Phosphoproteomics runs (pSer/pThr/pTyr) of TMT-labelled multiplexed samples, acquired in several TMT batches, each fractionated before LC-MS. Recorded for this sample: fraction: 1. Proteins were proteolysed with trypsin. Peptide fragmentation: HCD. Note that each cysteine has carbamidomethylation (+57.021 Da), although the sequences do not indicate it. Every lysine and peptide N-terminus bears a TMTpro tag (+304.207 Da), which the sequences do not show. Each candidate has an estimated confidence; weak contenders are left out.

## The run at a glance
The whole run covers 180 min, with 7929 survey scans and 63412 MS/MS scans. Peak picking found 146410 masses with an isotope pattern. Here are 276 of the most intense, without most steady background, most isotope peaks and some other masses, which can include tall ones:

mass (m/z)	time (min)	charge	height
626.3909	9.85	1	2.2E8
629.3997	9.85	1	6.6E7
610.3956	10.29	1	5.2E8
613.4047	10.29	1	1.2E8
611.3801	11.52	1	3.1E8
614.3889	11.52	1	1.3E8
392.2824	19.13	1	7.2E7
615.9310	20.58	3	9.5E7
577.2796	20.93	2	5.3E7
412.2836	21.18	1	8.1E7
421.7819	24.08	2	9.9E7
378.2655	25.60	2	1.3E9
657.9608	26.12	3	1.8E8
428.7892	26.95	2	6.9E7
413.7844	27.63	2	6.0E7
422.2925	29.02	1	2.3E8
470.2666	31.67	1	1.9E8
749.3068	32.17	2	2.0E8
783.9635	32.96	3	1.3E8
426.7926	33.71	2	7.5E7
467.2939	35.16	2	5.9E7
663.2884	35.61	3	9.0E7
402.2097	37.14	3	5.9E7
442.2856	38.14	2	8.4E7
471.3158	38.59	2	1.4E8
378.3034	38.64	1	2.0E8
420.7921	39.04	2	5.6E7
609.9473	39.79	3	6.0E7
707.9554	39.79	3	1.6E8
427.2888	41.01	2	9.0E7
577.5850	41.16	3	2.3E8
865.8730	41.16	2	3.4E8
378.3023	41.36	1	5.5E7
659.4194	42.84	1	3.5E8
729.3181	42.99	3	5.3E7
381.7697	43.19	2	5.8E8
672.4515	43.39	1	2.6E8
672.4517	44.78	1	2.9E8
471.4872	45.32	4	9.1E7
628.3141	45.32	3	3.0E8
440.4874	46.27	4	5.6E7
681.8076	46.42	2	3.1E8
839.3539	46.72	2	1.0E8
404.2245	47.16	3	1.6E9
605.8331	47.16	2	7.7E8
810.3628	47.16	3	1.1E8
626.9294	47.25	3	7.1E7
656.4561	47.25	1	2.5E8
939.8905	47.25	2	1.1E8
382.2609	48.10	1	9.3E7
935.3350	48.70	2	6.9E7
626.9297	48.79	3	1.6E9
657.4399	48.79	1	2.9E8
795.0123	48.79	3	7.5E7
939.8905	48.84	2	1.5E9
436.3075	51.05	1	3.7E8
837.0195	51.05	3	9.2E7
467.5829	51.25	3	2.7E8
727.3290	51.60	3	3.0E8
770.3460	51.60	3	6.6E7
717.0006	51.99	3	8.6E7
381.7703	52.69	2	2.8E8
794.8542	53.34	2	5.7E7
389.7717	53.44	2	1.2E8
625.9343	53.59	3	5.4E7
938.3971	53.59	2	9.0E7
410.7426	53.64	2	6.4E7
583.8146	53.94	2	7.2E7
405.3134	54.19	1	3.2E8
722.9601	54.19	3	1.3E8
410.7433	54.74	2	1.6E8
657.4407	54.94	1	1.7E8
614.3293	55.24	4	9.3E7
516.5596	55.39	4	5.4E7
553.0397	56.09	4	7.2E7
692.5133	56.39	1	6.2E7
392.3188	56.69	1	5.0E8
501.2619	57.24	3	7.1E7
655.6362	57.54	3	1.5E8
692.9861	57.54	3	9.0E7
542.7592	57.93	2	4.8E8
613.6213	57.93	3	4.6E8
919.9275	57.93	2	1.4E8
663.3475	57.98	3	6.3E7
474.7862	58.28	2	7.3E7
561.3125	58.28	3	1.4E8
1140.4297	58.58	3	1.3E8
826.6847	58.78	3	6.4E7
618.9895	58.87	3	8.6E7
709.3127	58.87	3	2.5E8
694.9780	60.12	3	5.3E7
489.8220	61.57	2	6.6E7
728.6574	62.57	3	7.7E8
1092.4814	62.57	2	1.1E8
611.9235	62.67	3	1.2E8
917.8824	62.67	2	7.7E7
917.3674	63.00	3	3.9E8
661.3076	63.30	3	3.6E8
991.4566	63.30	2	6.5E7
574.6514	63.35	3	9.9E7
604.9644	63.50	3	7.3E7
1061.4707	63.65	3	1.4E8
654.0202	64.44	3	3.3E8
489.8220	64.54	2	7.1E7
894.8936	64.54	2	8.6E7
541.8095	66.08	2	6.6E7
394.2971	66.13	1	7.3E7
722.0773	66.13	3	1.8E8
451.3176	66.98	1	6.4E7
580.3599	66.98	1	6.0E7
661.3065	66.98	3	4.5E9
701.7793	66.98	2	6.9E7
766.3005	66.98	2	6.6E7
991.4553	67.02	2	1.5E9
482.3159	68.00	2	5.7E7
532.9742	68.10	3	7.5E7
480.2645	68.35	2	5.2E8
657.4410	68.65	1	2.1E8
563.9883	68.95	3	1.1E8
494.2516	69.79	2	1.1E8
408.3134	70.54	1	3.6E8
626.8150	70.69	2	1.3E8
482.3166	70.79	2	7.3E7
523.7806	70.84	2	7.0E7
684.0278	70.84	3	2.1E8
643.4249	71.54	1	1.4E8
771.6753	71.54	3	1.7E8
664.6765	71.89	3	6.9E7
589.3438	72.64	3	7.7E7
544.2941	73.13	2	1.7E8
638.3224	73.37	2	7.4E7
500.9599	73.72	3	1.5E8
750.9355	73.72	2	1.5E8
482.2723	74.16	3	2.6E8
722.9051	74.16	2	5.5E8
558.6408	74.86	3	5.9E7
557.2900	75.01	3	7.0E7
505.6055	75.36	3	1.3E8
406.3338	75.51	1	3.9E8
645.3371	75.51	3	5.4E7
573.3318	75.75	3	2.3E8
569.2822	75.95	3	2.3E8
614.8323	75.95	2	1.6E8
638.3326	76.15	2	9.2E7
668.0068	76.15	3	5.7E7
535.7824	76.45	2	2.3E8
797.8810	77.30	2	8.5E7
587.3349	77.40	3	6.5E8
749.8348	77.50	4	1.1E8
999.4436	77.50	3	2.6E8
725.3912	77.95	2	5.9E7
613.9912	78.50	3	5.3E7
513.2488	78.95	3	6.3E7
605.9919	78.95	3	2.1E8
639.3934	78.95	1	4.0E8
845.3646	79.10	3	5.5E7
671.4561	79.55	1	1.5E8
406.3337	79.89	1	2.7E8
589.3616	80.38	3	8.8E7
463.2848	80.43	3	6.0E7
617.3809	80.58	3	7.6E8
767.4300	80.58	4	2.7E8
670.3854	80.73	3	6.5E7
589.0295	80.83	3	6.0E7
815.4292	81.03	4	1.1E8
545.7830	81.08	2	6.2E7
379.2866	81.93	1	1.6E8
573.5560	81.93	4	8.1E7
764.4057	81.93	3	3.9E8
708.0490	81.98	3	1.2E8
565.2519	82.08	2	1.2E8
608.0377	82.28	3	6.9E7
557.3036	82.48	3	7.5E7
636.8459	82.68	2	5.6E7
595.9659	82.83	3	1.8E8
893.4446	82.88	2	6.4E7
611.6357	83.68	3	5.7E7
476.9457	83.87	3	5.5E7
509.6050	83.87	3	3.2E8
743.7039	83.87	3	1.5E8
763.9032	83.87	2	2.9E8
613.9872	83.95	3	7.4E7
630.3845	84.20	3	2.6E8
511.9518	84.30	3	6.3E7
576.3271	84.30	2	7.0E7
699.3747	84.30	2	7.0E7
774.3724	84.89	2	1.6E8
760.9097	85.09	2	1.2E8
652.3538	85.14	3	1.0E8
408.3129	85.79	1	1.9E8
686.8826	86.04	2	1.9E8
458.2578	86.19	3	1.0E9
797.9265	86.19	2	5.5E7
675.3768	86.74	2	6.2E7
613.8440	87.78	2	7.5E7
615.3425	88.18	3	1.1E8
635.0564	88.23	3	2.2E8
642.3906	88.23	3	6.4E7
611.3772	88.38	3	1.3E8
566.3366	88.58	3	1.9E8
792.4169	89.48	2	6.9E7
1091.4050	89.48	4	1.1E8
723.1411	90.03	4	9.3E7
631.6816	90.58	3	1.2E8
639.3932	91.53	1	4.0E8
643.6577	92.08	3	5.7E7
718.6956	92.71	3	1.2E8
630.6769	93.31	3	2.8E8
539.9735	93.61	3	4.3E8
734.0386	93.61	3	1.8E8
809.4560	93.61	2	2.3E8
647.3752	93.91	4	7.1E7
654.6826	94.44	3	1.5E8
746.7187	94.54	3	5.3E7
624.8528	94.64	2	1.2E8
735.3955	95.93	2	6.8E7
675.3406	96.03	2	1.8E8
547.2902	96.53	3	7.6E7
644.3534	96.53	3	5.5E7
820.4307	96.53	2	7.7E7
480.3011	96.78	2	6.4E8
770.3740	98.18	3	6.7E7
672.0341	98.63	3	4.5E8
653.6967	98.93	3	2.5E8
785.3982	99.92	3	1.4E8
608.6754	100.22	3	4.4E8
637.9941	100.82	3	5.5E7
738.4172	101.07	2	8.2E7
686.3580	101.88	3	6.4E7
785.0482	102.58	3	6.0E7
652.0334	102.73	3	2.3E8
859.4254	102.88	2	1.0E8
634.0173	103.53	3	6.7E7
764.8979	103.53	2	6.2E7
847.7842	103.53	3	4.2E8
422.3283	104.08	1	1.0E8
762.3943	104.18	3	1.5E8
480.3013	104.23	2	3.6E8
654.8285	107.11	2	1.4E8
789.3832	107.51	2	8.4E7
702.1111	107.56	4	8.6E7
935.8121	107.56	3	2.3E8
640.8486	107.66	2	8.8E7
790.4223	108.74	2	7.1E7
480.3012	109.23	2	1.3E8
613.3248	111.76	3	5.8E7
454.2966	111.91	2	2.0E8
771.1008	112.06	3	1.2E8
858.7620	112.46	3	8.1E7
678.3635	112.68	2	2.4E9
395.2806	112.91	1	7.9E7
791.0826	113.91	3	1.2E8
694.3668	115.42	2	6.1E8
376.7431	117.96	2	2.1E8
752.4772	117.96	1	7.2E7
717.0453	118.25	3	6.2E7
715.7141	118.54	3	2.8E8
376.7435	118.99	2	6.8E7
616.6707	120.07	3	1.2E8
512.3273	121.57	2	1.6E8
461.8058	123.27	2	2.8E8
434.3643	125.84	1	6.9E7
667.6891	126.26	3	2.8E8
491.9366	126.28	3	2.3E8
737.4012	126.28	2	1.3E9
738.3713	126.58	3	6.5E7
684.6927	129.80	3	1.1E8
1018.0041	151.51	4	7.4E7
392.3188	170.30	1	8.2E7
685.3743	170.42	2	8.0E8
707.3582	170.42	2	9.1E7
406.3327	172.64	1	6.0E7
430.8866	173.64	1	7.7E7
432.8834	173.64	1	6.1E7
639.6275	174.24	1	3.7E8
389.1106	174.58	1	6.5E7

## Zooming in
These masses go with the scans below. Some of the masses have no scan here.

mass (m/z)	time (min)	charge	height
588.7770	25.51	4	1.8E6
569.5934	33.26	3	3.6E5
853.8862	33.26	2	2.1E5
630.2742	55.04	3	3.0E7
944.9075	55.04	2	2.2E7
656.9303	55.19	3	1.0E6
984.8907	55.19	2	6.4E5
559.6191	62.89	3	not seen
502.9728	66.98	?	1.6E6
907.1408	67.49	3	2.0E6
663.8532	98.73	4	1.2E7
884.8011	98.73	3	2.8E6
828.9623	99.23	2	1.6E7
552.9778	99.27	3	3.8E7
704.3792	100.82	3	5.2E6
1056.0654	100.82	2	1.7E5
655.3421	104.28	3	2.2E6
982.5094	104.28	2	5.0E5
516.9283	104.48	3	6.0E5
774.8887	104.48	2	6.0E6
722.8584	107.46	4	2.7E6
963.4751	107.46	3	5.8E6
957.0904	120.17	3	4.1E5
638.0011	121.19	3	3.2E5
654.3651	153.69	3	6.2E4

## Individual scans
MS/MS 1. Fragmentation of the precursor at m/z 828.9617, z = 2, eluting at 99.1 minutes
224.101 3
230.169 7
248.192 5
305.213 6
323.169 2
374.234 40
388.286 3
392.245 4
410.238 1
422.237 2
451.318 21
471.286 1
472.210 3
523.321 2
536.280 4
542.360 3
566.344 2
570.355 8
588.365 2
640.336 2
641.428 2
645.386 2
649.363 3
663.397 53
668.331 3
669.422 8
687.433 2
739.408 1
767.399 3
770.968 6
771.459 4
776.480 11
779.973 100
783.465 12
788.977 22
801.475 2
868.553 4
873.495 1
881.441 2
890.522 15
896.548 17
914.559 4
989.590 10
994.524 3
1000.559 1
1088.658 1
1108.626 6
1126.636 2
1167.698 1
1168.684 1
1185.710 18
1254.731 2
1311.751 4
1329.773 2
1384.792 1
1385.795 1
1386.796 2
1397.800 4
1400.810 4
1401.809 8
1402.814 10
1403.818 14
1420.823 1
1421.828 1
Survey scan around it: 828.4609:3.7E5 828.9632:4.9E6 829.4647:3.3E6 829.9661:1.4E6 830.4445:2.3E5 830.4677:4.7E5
Possible identities:
1. S(ph)PVVNLPDK - 0.99
What each peak is: 451.318 is y1+, 566.344 is y2+, 663.397 is y3+, 776.480 is y4+, 890.522 is y5+, 989.590 is y6+, 1088.658 is y7+, 1185.710 is y8+, 472.210 is b1+, 668.331 is b3+, 767.399 is b4+, 881.441 is b5+, 994.524 is b6+, 645.386 is y3-H2O+, 873.495 is y5-NH3+, 1167.698 is y8-H2O+, 1168.684 is y8-NH3+, 471.286 is b2-H3PO4+, 570.355 is b3-H3PO4+, 669.422 is b4-H3PO4+, 783.465 is b5-H3PO4+, 896.548 is b6-H3PO4+, 1108.626 is b8-H3PO4+, 640.336 is a3+, 739.408 is a4+, 779.973 is precursor-H3PO4++, 410.238 is internal PVVN, 523.321 is internal PVVNL, 305.213 is tag ion

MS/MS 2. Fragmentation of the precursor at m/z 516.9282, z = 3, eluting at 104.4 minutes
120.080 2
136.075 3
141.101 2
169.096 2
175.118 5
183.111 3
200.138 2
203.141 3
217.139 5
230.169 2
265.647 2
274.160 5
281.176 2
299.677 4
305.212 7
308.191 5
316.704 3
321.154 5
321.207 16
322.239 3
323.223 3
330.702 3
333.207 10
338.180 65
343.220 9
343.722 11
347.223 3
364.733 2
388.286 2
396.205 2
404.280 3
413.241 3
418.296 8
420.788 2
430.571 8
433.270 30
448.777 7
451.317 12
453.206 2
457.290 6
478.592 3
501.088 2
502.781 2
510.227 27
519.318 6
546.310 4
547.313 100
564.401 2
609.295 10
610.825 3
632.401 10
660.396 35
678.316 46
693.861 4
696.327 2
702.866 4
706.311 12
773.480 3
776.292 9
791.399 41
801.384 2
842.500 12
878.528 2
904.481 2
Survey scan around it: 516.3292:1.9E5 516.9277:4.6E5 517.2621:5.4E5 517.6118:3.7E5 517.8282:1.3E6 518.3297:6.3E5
Possible identities:
1. QNLLS(ph)VGDYR - 0.99
What each peak is: 175.118 is y1+, 338.180 is y2+, 453.206 is y3+, 510.227 is y4+, 609.295 is y5+, 776.292 is y6+, 433.270 is b1+, 547.313 is b2+, 660.396 is b3+, 773.480 is b4+, 321.154 is y2-NH3+, 678.316 is y6-H3PO4+, 791.399 is y7-H3PO4+, 396.205 is y7-H3PO4++, 904.481 is y8-H3PO4+, 842.500 is b5-H3PO4+, 519.318 is a2+, 632.401 is a3+, 136.075 is imm Y, 305.212 is tag ion

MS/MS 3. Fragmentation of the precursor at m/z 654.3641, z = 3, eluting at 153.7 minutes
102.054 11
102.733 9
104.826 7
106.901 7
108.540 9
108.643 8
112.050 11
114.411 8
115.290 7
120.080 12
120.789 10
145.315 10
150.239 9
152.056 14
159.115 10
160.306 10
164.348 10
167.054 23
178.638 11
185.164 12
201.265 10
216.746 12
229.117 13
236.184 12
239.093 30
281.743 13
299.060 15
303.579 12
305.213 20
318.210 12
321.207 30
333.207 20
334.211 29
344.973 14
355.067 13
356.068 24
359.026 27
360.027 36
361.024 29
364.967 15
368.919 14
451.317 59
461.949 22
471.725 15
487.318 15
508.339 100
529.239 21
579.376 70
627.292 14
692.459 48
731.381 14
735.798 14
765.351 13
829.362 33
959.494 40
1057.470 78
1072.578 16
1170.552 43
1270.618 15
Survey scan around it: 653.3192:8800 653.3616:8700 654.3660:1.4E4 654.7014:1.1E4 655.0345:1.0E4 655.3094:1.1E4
Possible identities:
1. S(ph)LEDLDLVIAGK - 0.90
What each peak is: 451.317 is y1+, 508.339 is y2+, 579.376 is y3+, 692.459 is y4+, 829.362 is b4+, 1057.470 is b6+, 1170.552 is b7+, 487.318 is b2-H3PO4+, 731.381 is b4-H3PO4+, 959.494 is b6-H3PO4+, 1072.578 is b7-H3PO4+, 229.117 is internal DL, 102.054 is imm E, 305.213 is tag ion

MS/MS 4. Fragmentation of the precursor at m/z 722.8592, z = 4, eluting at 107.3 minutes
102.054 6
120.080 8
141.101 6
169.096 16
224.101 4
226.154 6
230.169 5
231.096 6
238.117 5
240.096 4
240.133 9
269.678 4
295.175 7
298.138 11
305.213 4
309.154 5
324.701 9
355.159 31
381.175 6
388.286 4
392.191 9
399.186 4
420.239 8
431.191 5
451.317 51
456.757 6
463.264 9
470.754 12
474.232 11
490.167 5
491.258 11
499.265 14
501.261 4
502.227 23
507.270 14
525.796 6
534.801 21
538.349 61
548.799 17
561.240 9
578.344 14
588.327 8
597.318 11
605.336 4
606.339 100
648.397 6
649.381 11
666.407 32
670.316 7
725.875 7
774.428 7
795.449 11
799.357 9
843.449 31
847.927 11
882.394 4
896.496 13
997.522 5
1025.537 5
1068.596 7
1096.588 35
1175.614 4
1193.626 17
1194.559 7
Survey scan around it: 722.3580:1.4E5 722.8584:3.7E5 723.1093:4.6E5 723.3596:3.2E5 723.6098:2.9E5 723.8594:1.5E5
Possible identities:
1. DSVPAS(ph)PGVPAADFPAETEQSK - 0.99
What each peak is: 451.317 is y1+, 538.349 is y2+, 269.678 is y2++, 666.407 is y3+, 795.449 is y4+, 896.496 is y5+, 1025.537 is y6+, 1193.626 is y8+, 597.318 is y8++, 847.927 is y13++, 420.239 is b1+, 507.270 is b2+, 606.339 is b3+, 774.428 is b5+, 1194.559 is b9+, 648.397 is y3-H2O+, 649.381 is y3-NH3+, 324.701 is y3-H2O++, 1175.614 is y8-H2O+, 588.327 is b3-H2O+, 843.449 is b6-H3PO4+, 997.522 is b8-H3PO4+, 578.344 is a3+, 141.101 is internal PA-CO, 169.096 is internal PA, 231.096 is internal ET, 240.133 is internal PAA, 298.138 is internal PAE, 355.159 is internal PAAD, 399.186 is internal PAET, 431.191 is internal ADFP, 490.167 is internal PAS(ph)PG, 502.227 is internal PAADF, 102.054 is imm E, 120.080 is imm F, 305.213 is tag ion

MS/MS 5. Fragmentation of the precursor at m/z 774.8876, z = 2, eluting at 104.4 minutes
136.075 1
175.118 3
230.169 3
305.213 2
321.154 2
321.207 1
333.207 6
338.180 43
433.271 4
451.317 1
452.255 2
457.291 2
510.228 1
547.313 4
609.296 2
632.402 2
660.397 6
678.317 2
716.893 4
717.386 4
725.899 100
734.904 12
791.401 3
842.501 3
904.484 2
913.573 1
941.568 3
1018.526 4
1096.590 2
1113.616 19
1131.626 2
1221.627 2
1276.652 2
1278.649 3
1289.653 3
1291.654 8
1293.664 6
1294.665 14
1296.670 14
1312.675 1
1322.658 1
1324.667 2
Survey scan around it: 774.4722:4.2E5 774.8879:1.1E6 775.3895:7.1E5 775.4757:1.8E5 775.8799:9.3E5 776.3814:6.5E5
The same neutral mass as scan 2, in a different charge state and at about the same time. Shared peaks include scan 2's b1+, b2+, b3+, y1+, y2+, y4+ and y5+.
Possible identities:
1. QNLLS(ph)VGDYR - 0.99
What each peak is: 175.118 is y1+, 338.180 is y2+, 510.228 is y4+, 609.296 is y5+, 433.271 is b1+, 547.313 is b2+, 660.397 is b3+, 321.154 is y2-NH3+, 678.317 is y6-H3PO4+, 791.401 is y7-H3PO4+, 904.484 is y8-H3PO4+, 1018.526 is y9-H3PO4+, 842.501 is b5-H3PO4+, 941.568 is b6-H3PO4+, 1113.616 is b8-H3PO4+, 632.402 is a3+, 725.899 is precursor-H3PO4++, 136.075 is imm Y, 305.213 is tag ion

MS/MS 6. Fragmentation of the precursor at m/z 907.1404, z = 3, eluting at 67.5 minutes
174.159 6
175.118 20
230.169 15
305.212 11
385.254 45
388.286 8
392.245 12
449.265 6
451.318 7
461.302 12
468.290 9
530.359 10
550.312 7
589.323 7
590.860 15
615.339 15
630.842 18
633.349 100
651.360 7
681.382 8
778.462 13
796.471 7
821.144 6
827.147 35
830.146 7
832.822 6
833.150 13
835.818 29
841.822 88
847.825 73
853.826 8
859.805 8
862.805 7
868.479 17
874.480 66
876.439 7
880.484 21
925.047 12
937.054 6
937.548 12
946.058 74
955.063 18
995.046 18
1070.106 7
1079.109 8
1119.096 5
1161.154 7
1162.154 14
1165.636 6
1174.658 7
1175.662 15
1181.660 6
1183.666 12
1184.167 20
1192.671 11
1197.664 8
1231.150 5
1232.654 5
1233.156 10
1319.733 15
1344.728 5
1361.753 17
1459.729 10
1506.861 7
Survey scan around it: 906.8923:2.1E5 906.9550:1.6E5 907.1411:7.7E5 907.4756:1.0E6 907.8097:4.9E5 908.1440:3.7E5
Possible identities: no peptide assigned

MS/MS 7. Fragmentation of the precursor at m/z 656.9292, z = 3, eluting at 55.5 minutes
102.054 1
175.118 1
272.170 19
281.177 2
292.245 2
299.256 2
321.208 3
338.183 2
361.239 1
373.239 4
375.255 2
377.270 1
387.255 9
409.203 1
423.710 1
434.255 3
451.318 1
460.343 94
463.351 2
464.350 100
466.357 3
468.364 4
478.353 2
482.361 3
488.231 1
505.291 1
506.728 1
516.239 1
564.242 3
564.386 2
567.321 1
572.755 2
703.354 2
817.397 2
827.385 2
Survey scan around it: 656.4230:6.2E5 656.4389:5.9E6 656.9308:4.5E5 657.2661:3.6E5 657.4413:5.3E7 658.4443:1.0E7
Possible identities:
1. EAS(ph)ENET(ph)DIEDPR - 0.85
What each peak is: 175.118 is y1+, 272.170 is y2+, 516.239 is y4+, 434.255 is b1+, 505.291 is b2+, 827.385 is y7-H3PO4+, 703.354 is b4-H3PO4+, 817.397 is b5-H3PO4+, 102.054 is imm E

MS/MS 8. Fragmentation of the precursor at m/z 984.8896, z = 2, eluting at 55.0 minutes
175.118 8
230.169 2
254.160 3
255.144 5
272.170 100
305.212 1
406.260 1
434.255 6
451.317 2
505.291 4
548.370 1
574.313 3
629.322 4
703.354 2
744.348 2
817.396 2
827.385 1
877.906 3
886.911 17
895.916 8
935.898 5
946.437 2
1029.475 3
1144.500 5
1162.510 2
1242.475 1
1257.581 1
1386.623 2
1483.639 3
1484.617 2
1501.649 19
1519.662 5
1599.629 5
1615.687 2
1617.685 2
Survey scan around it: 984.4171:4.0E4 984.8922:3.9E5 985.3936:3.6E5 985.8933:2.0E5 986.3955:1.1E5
The same neutral mass as scan 7, at another charge. The peaks in common include scan 7's b1+, b2+, y1+ and y2+.
Possible identities:
1. EAS(ph)ENET(ph)DIEDPR - 0.98
What each peak is: 175.118 is y1+, 272.170 is y2+, 629.322 is y5+, 744.348 is y6+, 434.255 is b1+, 505.291 is b2+, 254.160 is y2-H2O+, 255.144 is y2-NH3+, 827.385 is y7-H3PO4+, 574.313 is b3-H3PO4+, 703.354 is b4-H3PO4+, 817.396 is b5-H3PO4+, 946.437 is b6-H3PO4+, 1242.475 is b8-H3PO4+, 1599.629 is b11-H3PO4+, 406.260 is a1+, 935.898 is precursor-H3PO4++, 305.212 is tag ion

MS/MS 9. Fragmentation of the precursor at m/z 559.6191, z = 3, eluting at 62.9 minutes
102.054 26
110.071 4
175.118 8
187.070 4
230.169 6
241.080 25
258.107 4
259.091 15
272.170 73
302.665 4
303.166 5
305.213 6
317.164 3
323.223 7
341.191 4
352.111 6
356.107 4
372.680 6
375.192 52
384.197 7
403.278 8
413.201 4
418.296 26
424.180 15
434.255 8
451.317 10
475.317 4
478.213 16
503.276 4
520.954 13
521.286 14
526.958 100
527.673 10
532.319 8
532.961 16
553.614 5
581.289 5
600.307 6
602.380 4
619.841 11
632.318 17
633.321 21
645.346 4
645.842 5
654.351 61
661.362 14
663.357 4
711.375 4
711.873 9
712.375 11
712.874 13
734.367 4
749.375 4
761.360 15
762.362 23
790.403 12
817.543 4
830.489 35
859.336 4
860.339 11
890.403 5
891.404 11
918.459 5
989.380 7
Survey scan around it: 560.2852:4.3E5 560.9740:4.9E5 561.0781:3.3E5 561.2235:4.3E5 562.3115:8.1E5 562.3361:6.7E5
Possible identities:
1. LPSLDHRDS(ph)PR - 0.99
What each peak is: 175.118 is y1+, 272.170 is y2+, 424.180 is y6++, 418.296 is b1+, 602.380 is b3+, 830.489 is b5+, 619.841 is b8++, 341.191 is y3-H3PO4+, 749.375 is y6-H3PO4+, 375.192 is y6-H3PO4++, 581.289 is y10-H3PO4++, 654.351 is b9-H3PO4++, 526.958 is precursor-H3PO4+++, 553.614 is precursor-H2O+++, 413.201 is internal PSLD, 110.071 is imm H, 305.213 is tag ion

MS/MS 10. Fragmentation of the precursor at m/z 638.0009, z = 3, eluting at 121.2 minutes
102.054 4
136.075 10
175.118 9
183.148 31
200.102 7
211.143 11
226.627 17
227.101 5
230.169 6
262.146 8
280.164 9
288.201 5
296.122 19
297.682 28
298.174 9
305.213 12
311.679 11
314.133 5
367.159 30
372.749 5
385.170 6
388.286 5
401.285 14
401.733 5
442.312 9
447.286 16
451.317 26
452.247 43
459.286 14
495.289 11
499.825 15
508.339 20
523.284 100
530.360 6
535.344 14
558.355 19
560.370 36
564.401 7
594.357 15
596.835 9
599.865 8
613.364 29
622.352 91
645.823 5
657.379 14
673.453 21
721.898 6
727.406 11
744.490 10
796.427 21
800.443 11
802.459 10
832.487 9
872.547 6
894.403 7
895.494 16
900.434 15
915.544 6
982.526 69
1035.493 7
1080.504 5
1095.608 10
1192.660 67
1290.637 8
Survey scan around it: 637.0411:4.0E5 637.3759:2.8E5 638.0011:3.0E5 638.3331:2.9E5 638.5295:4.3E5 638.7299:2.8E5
Possible identities:
1. M(ox)AVPISVS(ph)NPDLLR - 0.99
What each peak is: 175.118 is y1+, 288.201 is y2+, 401.285 is y3+, 613.364 is y5+, 727.406 is y6+, 894.403 is y7+, 1080.504 is y9+, 1290.637 is y11+, 645.823 is y11++, 452.247 is b1+, 523.284 is b2+, 622.352 is b3+, 832.487 is b5+, 796.427 is y7-H3PO4+, 895.494 is y8-H3PO4+, 982.526 is y9-H3PO4+, 1095.608 is y10-H3PO4+, 1192.660 is y11-H3PO4+, 596.835 is y11-H3PO4++, 459.286 is b2-CH4SO+, 558.355 is b3-CH4SO+, 495.289 is a2+, 594.357 is a3+, 183.148 is internal PI-CO, 211.143 is internal PI, 280.164 is internal PIS-H2O, 298.174 is internal PIS, 305.213 is tag ion

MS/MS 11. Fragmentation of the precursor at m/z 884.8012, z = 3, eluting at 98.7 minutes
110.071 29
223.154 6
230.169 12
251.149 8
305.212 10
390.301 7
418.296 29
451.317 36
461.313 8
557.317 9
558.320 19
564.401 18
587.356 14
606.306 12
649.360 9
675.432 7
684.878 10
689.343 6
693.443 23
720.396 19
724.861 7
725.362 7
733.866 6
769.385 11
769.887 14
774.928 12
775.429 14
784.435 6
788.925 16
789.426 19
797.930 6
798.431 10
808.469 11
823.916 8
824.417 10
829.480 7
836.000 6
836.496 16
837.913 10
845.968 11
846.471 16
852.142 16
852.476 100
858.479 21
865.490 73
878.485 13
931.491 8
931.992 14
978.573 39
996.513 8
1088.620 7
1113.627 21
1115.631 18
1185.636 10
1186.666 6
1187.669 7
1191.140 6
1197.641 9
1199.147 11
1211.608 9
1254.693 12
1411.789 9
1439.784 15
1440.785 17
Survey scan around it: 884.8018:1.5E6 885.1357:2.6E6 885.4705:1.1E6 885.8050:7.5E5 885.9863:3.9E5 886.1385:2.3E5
Possible identities:
1. RGS(ph)LELGNPSAAHLGDELK - 0.90
What each peak is: 451.317 is y1+, 564.401 is y2+, 693.443 is y3+, 808.469 is y4+, 865.490 is y5+, 978.573 is y6+, 1115.631 is y7+, 558.320 is y7++, 1186.666 is y8+, 461.313 is b1+, 1211.608 is b8+, 606.306 is b8++, 733.866 is b11++, 769.385 is b12++, 837.913 is b13++, 675.432 is y3-H2O+, 797.930 is y13-H2O++, 587.356 is b3-H3PO4+, 829.480 is b5-H3PO4+, 1113.627 is b8-H3PO4+, 557.317 is b8-H3PO4++, 649.360 is b10-H3PO4++, 689.343 is b10-H2O++, 684.878 is b11-H3PO4++, 724.861 is b11-H2O++, 1439.784 is b12-H3PO4+, 720.396 is b12-H3PO4++, 788.925 is b13-H3PO4++, 931.491 is b16-H3PO4++, 852.142 is precursor-H3PO4+++, 223.154 is internal HL-CO, 251.149 is internal HL, 110.071 is imm H, 305.212 is tag ion, 725.362 is b11-H2O++ isotope, 769.887 is b12++ isotope, 789.426 is b13-H3PO4++ isotope, 798.431 is y13-H2O++ isotope, 931.992 is b16-H3PO4++ isotope, 1187.669 is y8+ isotope, 1440.785 is b12-H3PO4+ isotope

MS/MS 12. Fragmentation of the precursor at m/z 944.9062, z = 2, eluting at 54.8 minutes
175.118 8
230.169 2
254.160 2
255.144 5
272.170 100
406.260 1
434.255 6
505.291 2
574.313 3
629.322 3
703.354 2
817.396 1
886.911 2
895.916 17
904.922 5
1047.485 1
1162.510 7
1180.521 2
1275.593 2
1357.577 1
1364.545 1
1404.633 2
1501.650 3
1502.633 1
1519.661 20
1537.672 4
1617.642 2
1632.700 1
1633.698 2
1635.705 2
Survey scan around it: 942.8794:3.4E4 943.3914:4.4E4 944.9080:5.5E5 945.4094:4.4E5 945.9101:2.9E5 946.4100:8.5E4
Relative to scan 8, this peptide measures about 79.97 Da lighter. Shared peaks include scan 8's b1+, b2+, y1+, y2+ and y5+.
Possible identities:
1. EAS(ph)ENETDIEDPR - 0.90
2. EASENET(ph)DIEDPR - 0.05
Same sequence; the site is what is uncertain.
What each peak is, taking the likeliest candidate: 175.118 is y1+, 272.170 is y2+, 629.322 is y5+, 434.255 is b1+, 505.291 is b2+, 1617.642 is b11+, 254.160 is y2-H2O+, 255.144 is y2-NH3+, 1357.577 is y12-H3PO4+, 574.313 is b3-H3PO4+, 703.354 is b4-H3PO4+, 817.396 is b5-H3PO4+, 1047.485 is b7-H3PO4+, 1162.510 is b8-H3PO4+, 1275.593 is b9-H3PO4+, 1404.633 is b10-H3PO4+, 1519.661 is b11-H3PO4+, 406.260 is a1+, 895.916 is precursor-H3PO4++

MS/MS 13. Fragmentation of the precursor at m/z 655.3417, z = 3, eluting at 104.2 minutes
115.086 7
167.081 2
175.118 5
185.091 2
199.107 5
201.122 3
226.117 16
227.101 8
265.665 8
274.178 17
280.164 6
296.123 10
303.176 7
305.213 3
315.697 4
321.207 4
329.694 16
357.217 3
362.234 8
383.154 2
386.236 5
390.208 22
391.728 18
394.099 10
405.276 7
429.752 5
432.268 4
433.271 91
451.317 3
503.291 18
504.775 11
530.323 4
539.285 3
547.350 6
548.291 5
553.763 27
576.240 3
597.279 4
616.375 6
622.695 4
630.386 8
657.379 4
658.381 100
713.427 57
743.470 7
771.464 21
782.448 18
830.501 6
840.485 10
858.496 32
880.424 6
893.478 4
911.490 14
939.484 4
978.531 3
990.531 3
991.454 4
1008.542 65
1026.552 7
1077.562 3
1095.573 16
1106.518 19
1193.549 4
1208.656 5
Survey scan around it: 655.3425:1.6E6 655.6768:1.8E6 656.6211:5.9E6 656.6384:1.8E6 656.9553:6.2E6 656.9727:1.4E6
Possible identities:
1. GAPQLSPES(ph)PLLSGAR - 0.99
What each peak is: 175.118 is y1+, 303.176 is y3+, 390.208 is y4+, 503.291 is y5+, 616.375 is y6+, 713.427 is y7+, 357.217 is y7++, 880.424 is y8+, 1106.518 is y10+, 553.763 is y10++, 1193.549 is y11+, 597.279 is y11++, 362.234 is b1+, 433.271 is b2+, 530.323 is b3+, 658.381 is b4+, 771.464 is b5+, 858.496 is b6+, 782.448 is y8-H3PO4+, 391.728 is y8-H3PO4++, 911.490 is y9-H3PO4+, 991.454 is y9-H2O+, 1008.542 is y10-H3PO4+, 504.775 is y10-H3PO4++, 1095.573 is y11-H3PO4+, 548.291 is y11-H3PO4++, 1208.656 is y12-H3PO4+, 840.485 is b6-H2O+, 405.276 is a2+, 630.386 is a4+, 743.470 is a5+, 830.501 is a6+, 167.081 is internal SP-H2O, 185.091 is internal SP, 199.107 is internal PE-CO, 201.122 is internal LS, 226.117 is internal PQ, 227.101 is internal PE, 394.099 is internal PES(ph), 305.213 is tag ion

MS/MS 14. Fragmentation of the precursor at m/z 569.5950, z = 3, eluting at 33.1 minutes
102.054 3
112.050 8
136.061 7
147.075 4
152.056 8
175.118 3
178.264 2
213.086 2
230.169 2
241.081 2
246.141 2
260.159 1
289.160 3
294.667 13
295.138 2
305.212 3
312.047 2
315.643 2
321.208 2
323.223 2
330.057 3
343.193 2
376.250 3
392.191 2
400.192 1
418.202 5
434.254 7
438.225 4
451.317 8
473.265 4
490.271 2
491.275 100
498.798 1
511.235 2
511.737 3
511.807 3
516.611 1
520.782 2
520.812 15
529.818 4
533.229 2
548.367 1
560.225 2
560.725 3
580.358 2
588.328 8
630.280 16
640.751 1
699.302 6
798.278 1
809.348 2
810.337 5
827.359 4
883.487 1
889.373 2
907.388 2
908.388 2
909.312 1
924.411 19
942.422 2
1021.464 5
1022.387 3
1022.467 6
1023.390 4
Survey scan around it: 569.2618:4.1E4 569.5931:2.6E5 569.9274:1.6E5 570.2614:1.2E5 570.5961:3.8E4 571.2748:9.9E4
Possible identities:
1. EGPPPQS(ph)PDENR - 0.98
What each peak is: 175.118 is y1+, 289.160 is y2+, 418.202 is y3+, 533.229 is y4+, 630.280 is y5+, 315.643 is y5++, 1022.387 is y8+, 560.225 is y9++, 434.254 is b1+, 491.275 is b2+, 588.328 is b3+, 400.192 is y3-H2O+, 699.302 is y6-H3PO4+, 827.359 is y7-H3PO4+, 924.411 is y8-H3PO4+, 1021.464 is y9-H3PO4+, 511.235 is y9-H3PO4++, 473.265 is b2-H2O+, 213.086 is internal PD, 102.054 is imm E, 305.212 is tag ion, 1022.467 is y9-H3PO4+ isotope

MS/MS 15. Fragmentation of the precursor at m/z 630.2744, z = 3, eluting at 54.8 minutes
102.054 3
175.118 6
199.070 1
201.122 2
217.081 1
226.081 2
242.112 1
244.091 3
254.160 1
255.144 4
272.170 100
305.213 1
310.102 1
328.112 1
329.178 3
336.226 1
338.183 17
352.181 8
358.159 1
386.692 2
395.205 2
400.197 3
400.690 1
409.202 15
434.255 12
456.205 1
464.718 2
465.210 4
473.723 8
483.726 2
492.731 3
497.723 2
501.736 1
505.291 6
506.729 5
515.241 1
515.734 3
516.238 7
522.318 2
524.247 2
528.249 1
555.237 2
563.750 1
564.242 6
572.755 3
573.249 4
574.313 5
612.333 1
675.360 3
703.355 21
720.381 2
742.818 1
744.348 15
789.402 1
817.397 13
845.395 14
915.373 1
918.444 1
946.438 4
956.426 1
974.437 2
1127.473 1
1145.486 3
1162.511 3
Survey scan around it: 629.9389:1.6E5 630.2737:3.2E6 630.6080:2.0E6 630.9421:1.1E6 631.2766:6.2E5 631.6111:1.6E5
The same neutral mass as scan 12, at another charge and at about the same time. Recurring here: scan 12's b1+, b2+, y1+ and y2+.
Possible identities:
1. EAS(ph)ENETDIEDPR - 0.99
What each peak is: 175.118 is y1+, 272.170 is y2+, 516.238 is y4+, 744.348 is y6+, 845.395 is y7+, 974.437 is y8+, 434.255 is b1+, 505.291 is b2+, 915.373 is b5+, 254.160 is y2-H2O+, 255.144 is y2-NH3+, 956.426 is y8-H2O+, 574.313 is b3-H3PO4+, 703.355 is b4-H3PO4+, 817.397 is b5-H3PO4+, 946.438 is b6-H3PO4+, 1162.511 is b8-H3PO4+, 199.070 is internal TD-H2O, 217.081 is internal TD, 226.081 is internal EN-H2O, 244.091 is internal EN, 358.159 is internal DIE, 102.054 is imm E, 305.213 is tag ion

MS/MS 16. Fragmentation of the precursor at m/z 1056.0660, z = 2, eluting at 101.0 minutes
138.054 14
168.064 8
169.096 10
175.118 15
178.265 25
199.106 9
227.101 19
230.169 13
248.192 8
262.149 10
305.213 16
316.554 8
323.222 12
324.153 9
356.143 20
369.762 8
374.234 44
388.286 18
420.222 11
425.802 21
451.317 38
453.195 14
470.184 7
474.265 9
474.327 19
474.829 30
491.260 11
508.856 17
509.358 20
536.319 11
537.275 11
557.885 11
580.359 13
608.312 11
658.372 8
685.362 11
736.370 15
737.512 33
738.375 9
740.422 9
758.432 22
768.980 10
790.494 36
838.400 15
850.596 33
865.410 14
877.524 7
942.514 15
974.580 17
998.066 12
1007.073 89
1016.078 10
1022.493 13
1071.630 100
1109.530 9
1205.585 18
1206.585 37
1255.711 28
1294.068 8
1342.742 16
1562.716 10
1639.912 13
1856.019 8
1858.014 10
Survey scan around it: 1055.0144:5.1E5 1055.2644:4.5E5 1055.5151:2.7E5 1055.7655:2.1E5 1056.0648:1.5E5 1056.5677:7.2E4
Possible identities:
1. S(ph)PSLSPSPPSPIEK - 0.50
2. S(ph)PSLSPSPPSPLEK - 0.50
The sequence fits with Ile and with Leu.
What each peak is, taking the likeliest candidate: 451.317 is y1+, 580.359 is y2+, 790.494 is y4+, 877.524 is y5+, 974.580 is y6+, 1071.630 is y7+, 536.319 is y7++, 1255.711 is y9+, 1342.742 is y10+, 1639.912 is y13+, 758.432 is b5-H3PO4+, 838.400 is b5-H2O+, 942.514 is b7-H3PO4+, 1007.073 is precursor-H3PO4++, 305.213 is tag ion

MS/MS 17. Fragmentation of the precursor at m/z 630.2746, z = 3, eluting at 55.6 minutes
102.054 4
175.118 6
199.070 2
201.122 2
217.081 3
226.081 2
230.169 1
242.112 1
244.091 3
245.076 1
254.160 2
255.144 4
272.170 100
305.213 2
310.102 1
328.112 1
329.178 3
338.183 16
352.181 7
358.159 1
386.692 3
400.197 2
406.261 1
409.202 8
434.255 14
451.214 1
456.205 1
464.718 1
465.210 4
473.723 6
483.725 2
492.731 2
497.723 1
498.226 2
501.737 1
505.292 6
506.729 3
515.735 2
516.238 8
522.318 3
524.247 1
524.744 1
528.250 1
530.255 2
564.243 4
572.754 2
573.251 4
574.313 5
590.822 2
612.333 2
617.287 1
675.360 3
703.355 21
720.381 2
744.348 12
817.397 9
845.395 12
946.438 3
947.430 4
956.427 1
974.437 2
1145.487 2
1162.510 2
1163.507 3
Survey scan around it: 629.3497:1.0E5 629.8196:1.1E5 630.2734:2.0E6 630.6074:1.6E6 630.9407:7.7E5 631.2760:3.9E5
The same precursor as scan 15. Recurring here: that scan's b1+, b2+, y1+, y2+, y4+, y6+, y7+ and y8+.
Possible identities:
1. EAS(ph)ENETDIEDPR - 0.99
What each peak is: 175.118 is y1+, 272.170 is y2+, 516.238 is y4+, 744.348 is y6+, 845.395 is y7+, 974.437 is y8+, 434.255 is b1+, 505.292 is b2+, 254.160 is y2-H2O+, 255.144 is y2-NH3+, 498.226 is y4-H2O+, 956.427 is y8-H2O+, 574.313 is b3-H3PO4+, 703.355 is b4-H3PO4+, 817.397 is b5-H3PO4+, 946.438 is b6-H3PO4+, 1162.510 is b8-H3PO4+, 406.261 is a1+, 199.070 is internal TD-H2O, 217.081 is internal TD, 226.081 is internal EN-H2O, 244.091 is internal EN, 245.076 is internal ED, 358.159 is internal DIE, 102.054 is imm E, 305.213 is tag ion

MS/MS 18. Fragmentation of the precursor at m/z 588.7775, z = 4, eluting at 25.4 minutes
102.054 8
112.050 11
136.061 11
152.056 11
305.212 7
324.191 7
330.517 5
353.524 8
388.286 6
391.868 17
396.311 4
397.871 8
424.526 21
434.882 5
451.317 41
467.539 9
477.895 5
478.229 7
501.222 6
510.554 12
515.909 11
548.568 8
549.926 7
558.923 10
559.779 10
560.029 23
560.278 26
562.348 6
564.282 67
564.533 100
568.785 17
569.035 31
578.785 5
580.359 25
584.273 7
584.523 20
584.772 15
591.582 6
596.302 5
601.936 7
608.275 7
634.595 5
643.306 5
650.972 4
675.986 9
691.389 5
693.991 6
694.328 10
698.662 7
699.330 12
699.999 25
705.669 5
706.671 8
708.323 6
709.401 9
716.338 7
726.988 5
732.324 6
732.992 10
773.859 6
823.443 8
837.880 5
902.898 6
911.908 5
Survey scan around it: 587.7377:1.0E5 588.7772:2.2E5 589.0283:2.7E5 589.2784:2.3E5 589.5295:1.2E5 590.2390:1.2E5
Possible identities:
1. RGEGERS(ph)DEENEEK - 0.55
What each peak is: 451.317 is y1+, 580.359 is y2+, 709.401 is y3+, 823.443 is y4+, 324.191 is b3++, 330.517 is b6+++, 424.526 is b8+++, 467.539 is b9+++, 510.554 is b10+++, 548.568 is b11+++, 591.582 is b12+++, 634.595 is b13+++, 562.348 is y2-H2O+, 691.389 is y3-H2O+, 716.338 is b10-H3PO4++, 837.880 is b12-H3PO4++, 564.282 is precursor-H3PO4++++, 584.273 is precursor-H2O++++, 584.523 is precursor-NH3++++, 102.054 is imm E, 305.212 is tag ion, 564.533 is precursor-H3PO4++++ isotope, 584.772 is precursor-NH3++++ isotope

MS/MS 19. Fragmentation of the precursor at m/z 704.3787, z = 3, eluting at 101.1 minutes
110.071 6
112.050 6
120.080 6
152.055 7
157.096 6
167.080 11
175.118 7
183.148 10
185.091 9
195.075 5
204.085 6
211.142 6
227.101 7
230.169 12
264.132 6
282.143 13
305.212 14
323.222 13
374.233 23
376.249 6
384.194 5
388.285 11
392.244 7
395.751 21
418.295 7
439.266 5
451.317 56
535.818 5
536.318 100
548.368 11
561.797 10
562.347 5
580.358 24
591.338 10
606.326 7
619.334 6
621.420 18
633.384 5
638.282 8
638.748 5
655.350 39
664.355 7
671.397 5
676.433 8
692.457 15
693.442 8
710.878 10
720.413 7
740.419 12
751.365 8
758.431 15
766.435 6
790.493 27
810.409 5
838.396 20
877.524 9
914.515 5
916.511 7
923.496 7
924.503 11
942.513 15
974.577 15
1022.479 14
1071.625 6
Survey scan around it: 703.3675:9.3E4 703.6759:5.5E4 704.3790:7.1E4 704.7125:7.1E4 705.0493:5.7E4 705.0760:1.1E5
Possible identities:
1. S(ph)PSLSPSPPSPIEK - 0.80
2. SPS(ph)LSPSPPSPIEK - 0.10
3. SPS(ph)LSPSPPSPLEK - 0.10
What each peak is, taking the likeliest candidate: 451.317 is y1+, 580.358 is y2+, 693.442 is y3+, 790.493 is y4+, 395.751 is y4++, 877.524 is y5+, 439.266 is y5++, 974.577 is y6+, 1071.625 is y7+, 536.318 is y7++, 562.347 is y2-H2O+, 638.282 is b3-H2O+, 671.397 is b4-H3PO4+, 751.365 is b4-H2O+, 758.431 is b5-H3PO4+, 838.396 is b5-H2O+, 942.513 is b7-H3PO4+, 1022.479 is b7-H2O+, 157.096 is internal PS-CO, 167.080 is internal PS-H2O, 183.148 is internal PI-CO, 185.091 is internal PS, 211.142 is internal PI, 264.132 is internal PSP-H2O, 282.143 is internal PSP, 305.212 is tag ion

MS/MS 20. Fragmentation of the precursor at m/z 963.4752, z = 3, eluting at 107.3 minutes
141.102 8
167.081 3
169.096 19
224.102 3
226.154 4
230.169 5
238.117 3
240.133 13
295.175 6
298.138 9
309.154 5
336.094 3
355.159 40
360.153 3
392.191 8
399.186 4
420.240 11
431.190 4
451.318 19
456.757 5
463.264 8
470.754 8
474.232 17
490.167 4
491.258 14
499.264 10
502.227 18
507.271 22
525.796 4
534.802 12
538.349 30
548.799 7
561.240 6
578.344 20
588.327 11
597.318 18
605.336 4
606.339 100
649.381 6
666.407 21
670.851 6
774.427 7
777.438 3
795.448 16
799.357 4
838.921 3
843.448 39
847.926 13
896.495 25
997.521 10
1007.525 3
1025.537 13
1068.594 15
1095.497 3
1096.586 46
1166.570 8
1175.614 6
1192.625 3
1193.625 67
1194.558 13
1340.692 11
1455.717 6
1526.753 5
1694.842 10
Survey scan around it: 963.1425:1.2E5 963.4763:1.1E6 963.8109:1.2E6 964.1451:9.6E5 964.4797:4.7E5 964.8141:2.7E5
Same neutral mass as scan 4, in a different charge state and at about the same time. Recurring here: that scan's y2+, y3+, y4+, y5+, y6+, y8+, y8++ and y13++.
Possible identities:
1. DSVPAS(ph)PGVPAADFPAETEQSK - 0.99
What each peak is: 451.318 is y1+, 538.349 is y2+, 666.407 is y3+, 795.448 is y4+, 896.495 is y5+, 1025.537 is y6+, 1193.625 is y8+, 597.318 is y8++, 1340.692 is y9+, 670.851 is y9++, 1455.717 is y10+, 1526.753 is y11+, 1694.842 is y13+, 847.926 is y13++, 420.240 is b1+, 507.271 is b2+, 606.339 is b3+, 774.427 is b5+, 1095.497 is b8+, 1194.558 is b9+, 649.381 is y3-NH3+, 777.438 is y4-H2O+, 1007.525 is y6-H2O+, 1175.614 is y8-H2O+, 838.921 is y13-H2O++, 588.327 is b3-H2O+, 843.448 is b6-H3PO4+, 997.521 is b8-H3PO4+, 578.344 is a3+, 1166.570 is a9+, 141.102 is internal PA-CO, 169.096 is internal PA, 240.133 is internal PAA, 298.138 is internal PAE, 336.094 is internal PAS(ph), 355.159 is internal PAAD, 360.153 is internal DFP, 399.186 is internal PAET, 431.190 is internal ADFP, 490.167 is internal PAS(ph)PG, 502.227 is internal PAADF

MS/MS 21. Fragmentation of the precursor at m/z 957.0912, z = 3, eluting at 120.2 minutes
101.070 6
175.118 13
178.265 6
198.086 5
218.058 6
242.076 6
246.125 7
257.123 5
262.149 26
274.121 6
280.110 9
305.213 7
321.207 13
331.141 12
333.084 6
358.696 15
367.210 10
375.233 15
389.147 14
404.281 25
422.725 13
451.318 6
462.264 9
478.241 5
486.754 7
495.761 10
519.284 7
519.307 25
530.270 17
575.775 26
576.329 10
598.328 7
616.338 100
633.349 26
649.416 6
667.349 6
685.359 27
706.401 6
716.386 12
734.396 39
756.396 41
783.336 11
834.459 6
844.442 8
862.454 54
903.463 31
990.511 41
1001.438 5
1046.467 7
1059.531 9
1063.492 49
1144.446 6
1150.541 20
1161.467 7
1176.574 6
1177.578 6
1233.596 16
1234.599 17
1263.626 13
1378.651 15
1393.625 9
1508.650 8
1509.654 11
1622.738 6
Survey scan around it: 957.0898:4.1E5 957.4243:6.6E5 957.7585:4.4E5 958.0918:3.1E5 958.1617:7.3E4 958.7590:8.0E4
Possible identities:
1. VDGGTQQCLDCGLCFAS(ph)PGSLSR - 0.99
What each peak is: 175.118 is y1+, 262.149 is y2+, 375.233 is y3+, 462.264 is y4+, 519.284 is y5+, 616.338 is y6+, 783.336 is y7+, 1001.438 is y9+, 1161.467 is y10+, 404.281 is b1+, 519.307 is b2+, 576.329 is b3+, 633.349 is b4+, 734.396 is b5+, 862.454 is b6+, 990.511 is b7+, 1150.541 is b8+, 1263.626 is b9+, 1378.651 is b10+, 598.328 is y6-H2O+, 685.359 is y7-H3PO4+, 756.396 is y8-H3PO4+, 903.463 is y9-H3PO4+, 1063.492 is y10-H3PO4+, 1144.446 is y10-NH3+, 1176.574 is y11-H3PO4+, 1233.596 is y12-H3PO4+, 1393.625 is y13-H3PO4+, 1508.650 is y14-H3PO4+, 716.386 is b5-H2O+, 844.442 is b6-H2O+, 706.401 is a5+, 834.459 is a6+, 218.058 is internal CG, 246.125 is internal CL-CO, 257.123 is internal QQ, 274.121 is internal CL, 331.141 is internal CGL, 333.084 is internal DCG, 389.147 is internal CLD, 101.070 is imm Q, 305.213 is tag ion, 1177.578 is y11-H3PO4+ isotope, 1234.599 is y12-H3PO4+ isotope, 1509.654 is y14-H3PO4+ isotope

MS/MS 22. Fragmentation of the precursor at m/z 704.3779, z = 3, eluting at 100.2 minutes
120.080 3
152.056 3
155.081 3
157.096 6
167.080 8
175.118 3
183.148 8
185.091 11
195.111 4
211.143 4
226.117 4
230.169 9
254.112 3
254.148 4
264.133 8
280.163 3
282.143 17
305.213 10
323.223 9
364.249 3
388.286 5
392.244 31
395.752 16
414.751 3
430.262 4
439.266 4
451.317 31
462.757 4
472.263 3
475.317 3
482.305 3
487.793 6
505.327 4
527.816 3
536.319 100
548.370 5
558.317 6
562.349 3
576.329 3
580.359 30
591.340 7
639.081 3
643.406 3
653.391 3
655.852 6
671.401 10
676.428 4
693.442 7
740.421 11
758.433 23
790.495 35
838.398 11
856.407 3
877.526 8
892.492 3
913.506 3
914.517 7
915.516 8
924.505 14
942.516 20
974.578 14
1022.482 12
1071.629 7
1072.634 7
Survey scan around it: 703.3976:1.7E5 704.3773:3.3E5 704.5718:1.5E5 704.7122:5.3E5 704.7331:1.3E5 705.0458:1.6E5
Possible identities:
1. SPSLS(ph)PSPPSPIEK - 0.40
2. SPSLS(ph)PSPPSPLEK - 0.40
3. SPS(ph)LSPSPPSPIEK - 0.15
What each peak is, taking the likeliest candidate: 451.317 is y1+, 580.359 is y2+, 693.442 is y3+, 790.495 is y4+, 395.752 is y4++, 877.526 is y5+, 439.266 is y5++, 974.578 is y6+, 487.793 is y6++, 1071.629 is y7+, 536.319 is y7++, 392.244 is b1+, 576.329 is b3+, 856.407 is b5+, 562.349 is y2-H2O+, 430.262 is y5-H2O++, 558.317 is b3-H2O+, 671.401 is b4-H2O+, 758.433 is b5-H3PO4+, 838.398 is b5-H2O+, 942.516 is b7-H3PO4+, 1022.482 is b7-H2O+, 364.249 is a1+, 157.096 is internal PS-CO, 167.080 is internal PS-H2O, 183.148 is internal PI-CO, 185.091 is internal PS, 195.111 is internal PP, 211.143 is internal PI, 264.133 is internal PSP-H2O, 282.143 is internal PSP, 305.213 is tag ion, 1072.634 is y7+ isotope

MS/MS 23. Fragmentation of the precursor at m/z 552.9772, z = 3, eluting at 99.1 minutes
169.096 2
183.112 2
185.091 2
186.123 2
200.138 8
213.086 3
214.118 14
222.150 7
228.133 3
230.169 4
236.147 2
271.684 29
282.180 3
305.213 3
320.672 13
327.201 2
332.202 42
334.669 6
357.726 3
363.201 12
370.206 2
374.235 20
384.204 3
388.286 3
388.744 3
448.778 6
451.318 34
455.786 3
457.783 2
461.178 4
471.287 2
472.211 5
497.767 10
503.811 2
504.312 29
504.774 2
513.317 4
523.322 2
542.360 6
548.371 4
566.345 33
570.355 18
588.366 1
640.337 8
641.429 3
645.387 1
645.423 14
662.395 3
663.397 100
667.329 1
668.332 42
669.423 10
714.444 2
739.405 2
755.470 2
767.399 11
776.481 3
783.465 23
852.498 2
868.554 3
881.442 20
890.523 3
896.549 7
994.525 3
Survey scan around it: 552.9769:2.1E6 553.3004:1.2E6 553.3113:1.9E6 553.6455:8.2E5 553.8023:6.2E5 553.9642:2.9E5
The same neutral mass as scan 1, at another charge and at about the same time. The peaks in common include that scan's b4+, b5+, b6+, y1+, y2+, y3+, y4+ and y5+.
Possible identities:
1. S(ph)PVVNLPDK - 0.99
What each peak is: 451.318 is y1+, 566.345 is y2+, 663.397 is y3+, 332.202 is y3++, 776.481 is y4+, 388.744 is y4++, 890.523 is y5+, 472.211 is b1+, 668.332 is b3+, 767.399 is b4+, 881.442 is b5+, 994.525 is b6+, 645.387 is y3-H2O+, 471.287 is b2-H3PO4+, 570.355 is b3-H3PO4+, 669.423 is b4-H3PO4+, 783.465 is b5-H3PO4+, 896.549 is b6-H3PO4+, 640.337 is a3+, 739.405 is a4+, 185.091 is internal PD-CO, 186.123 is internal VN-CO, 200.138 is internal NL-CO, 213.086 is internal PD, 214.118 is internal VN, 228.133 is internal NL, 327.201 is internal VNL, 523.322 is internal PVVNL, 305.213 is tag ion

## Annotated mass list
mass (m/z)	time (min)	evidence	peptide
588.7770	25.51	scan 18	RGEGERS(ph)DEENEEK (uncertain)
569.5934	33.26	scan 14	EGPPPQS(ph)PDENR
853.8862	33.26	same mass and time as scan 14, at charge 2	EGPPPQS(ph)PDENR
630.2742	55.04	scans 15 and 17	EAS(ph)ENETDIEDPR
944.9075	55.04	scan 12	EAS(ph)ENETDIEDPR (site uncertain)
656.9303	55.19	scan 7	EAS(ph)ENET(ph)DIEDPR
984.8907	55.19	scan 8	EAS(ph)ENET(ph)DIEDPR
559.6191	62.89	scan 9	LPSLDHRDS(ph)PR
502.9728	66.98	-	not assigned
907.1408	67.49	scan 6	not assigned
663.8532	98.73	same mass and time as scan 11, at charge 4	RGS(ph)LELGNPSAAHLGDELK
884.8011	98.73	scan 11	RGS(ph)LELGNPSAAHLGDELK
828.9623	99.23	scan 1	S(ph)PVVNLPDK
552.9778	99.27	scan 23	S(ph)PVVNLPDK
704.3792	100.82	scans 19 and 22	S(ph)PSLSPSPPSPIEK (site uncertain)
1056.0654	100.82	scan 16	S(ph)PSLSPSPPSPIEK (I or L uncertain)
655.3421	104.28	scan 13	GAPQLSPES(ph)PLLSGAR
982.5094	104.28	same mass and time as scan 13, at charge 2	GAPQLSPES(ph)PLLSGAR
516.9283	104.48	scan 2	QNLLS(ph)VGDYR
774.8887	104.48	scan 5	QNLLS(ph)VGDYR
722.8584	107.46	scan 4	DSVPAS(ph)PGVPAADFPAETEQSK
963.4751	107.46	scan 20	DSVPAS(ph)PGVPAADFPAETEQSK
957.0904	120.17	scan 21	VDGGTQQCLDCGLCFAS(ph)PGSLSR
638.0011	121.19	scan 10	M(ox)AVPISVS(ph)NPDLLR
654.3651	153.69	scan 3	S(ph)LEDLDLVIAGK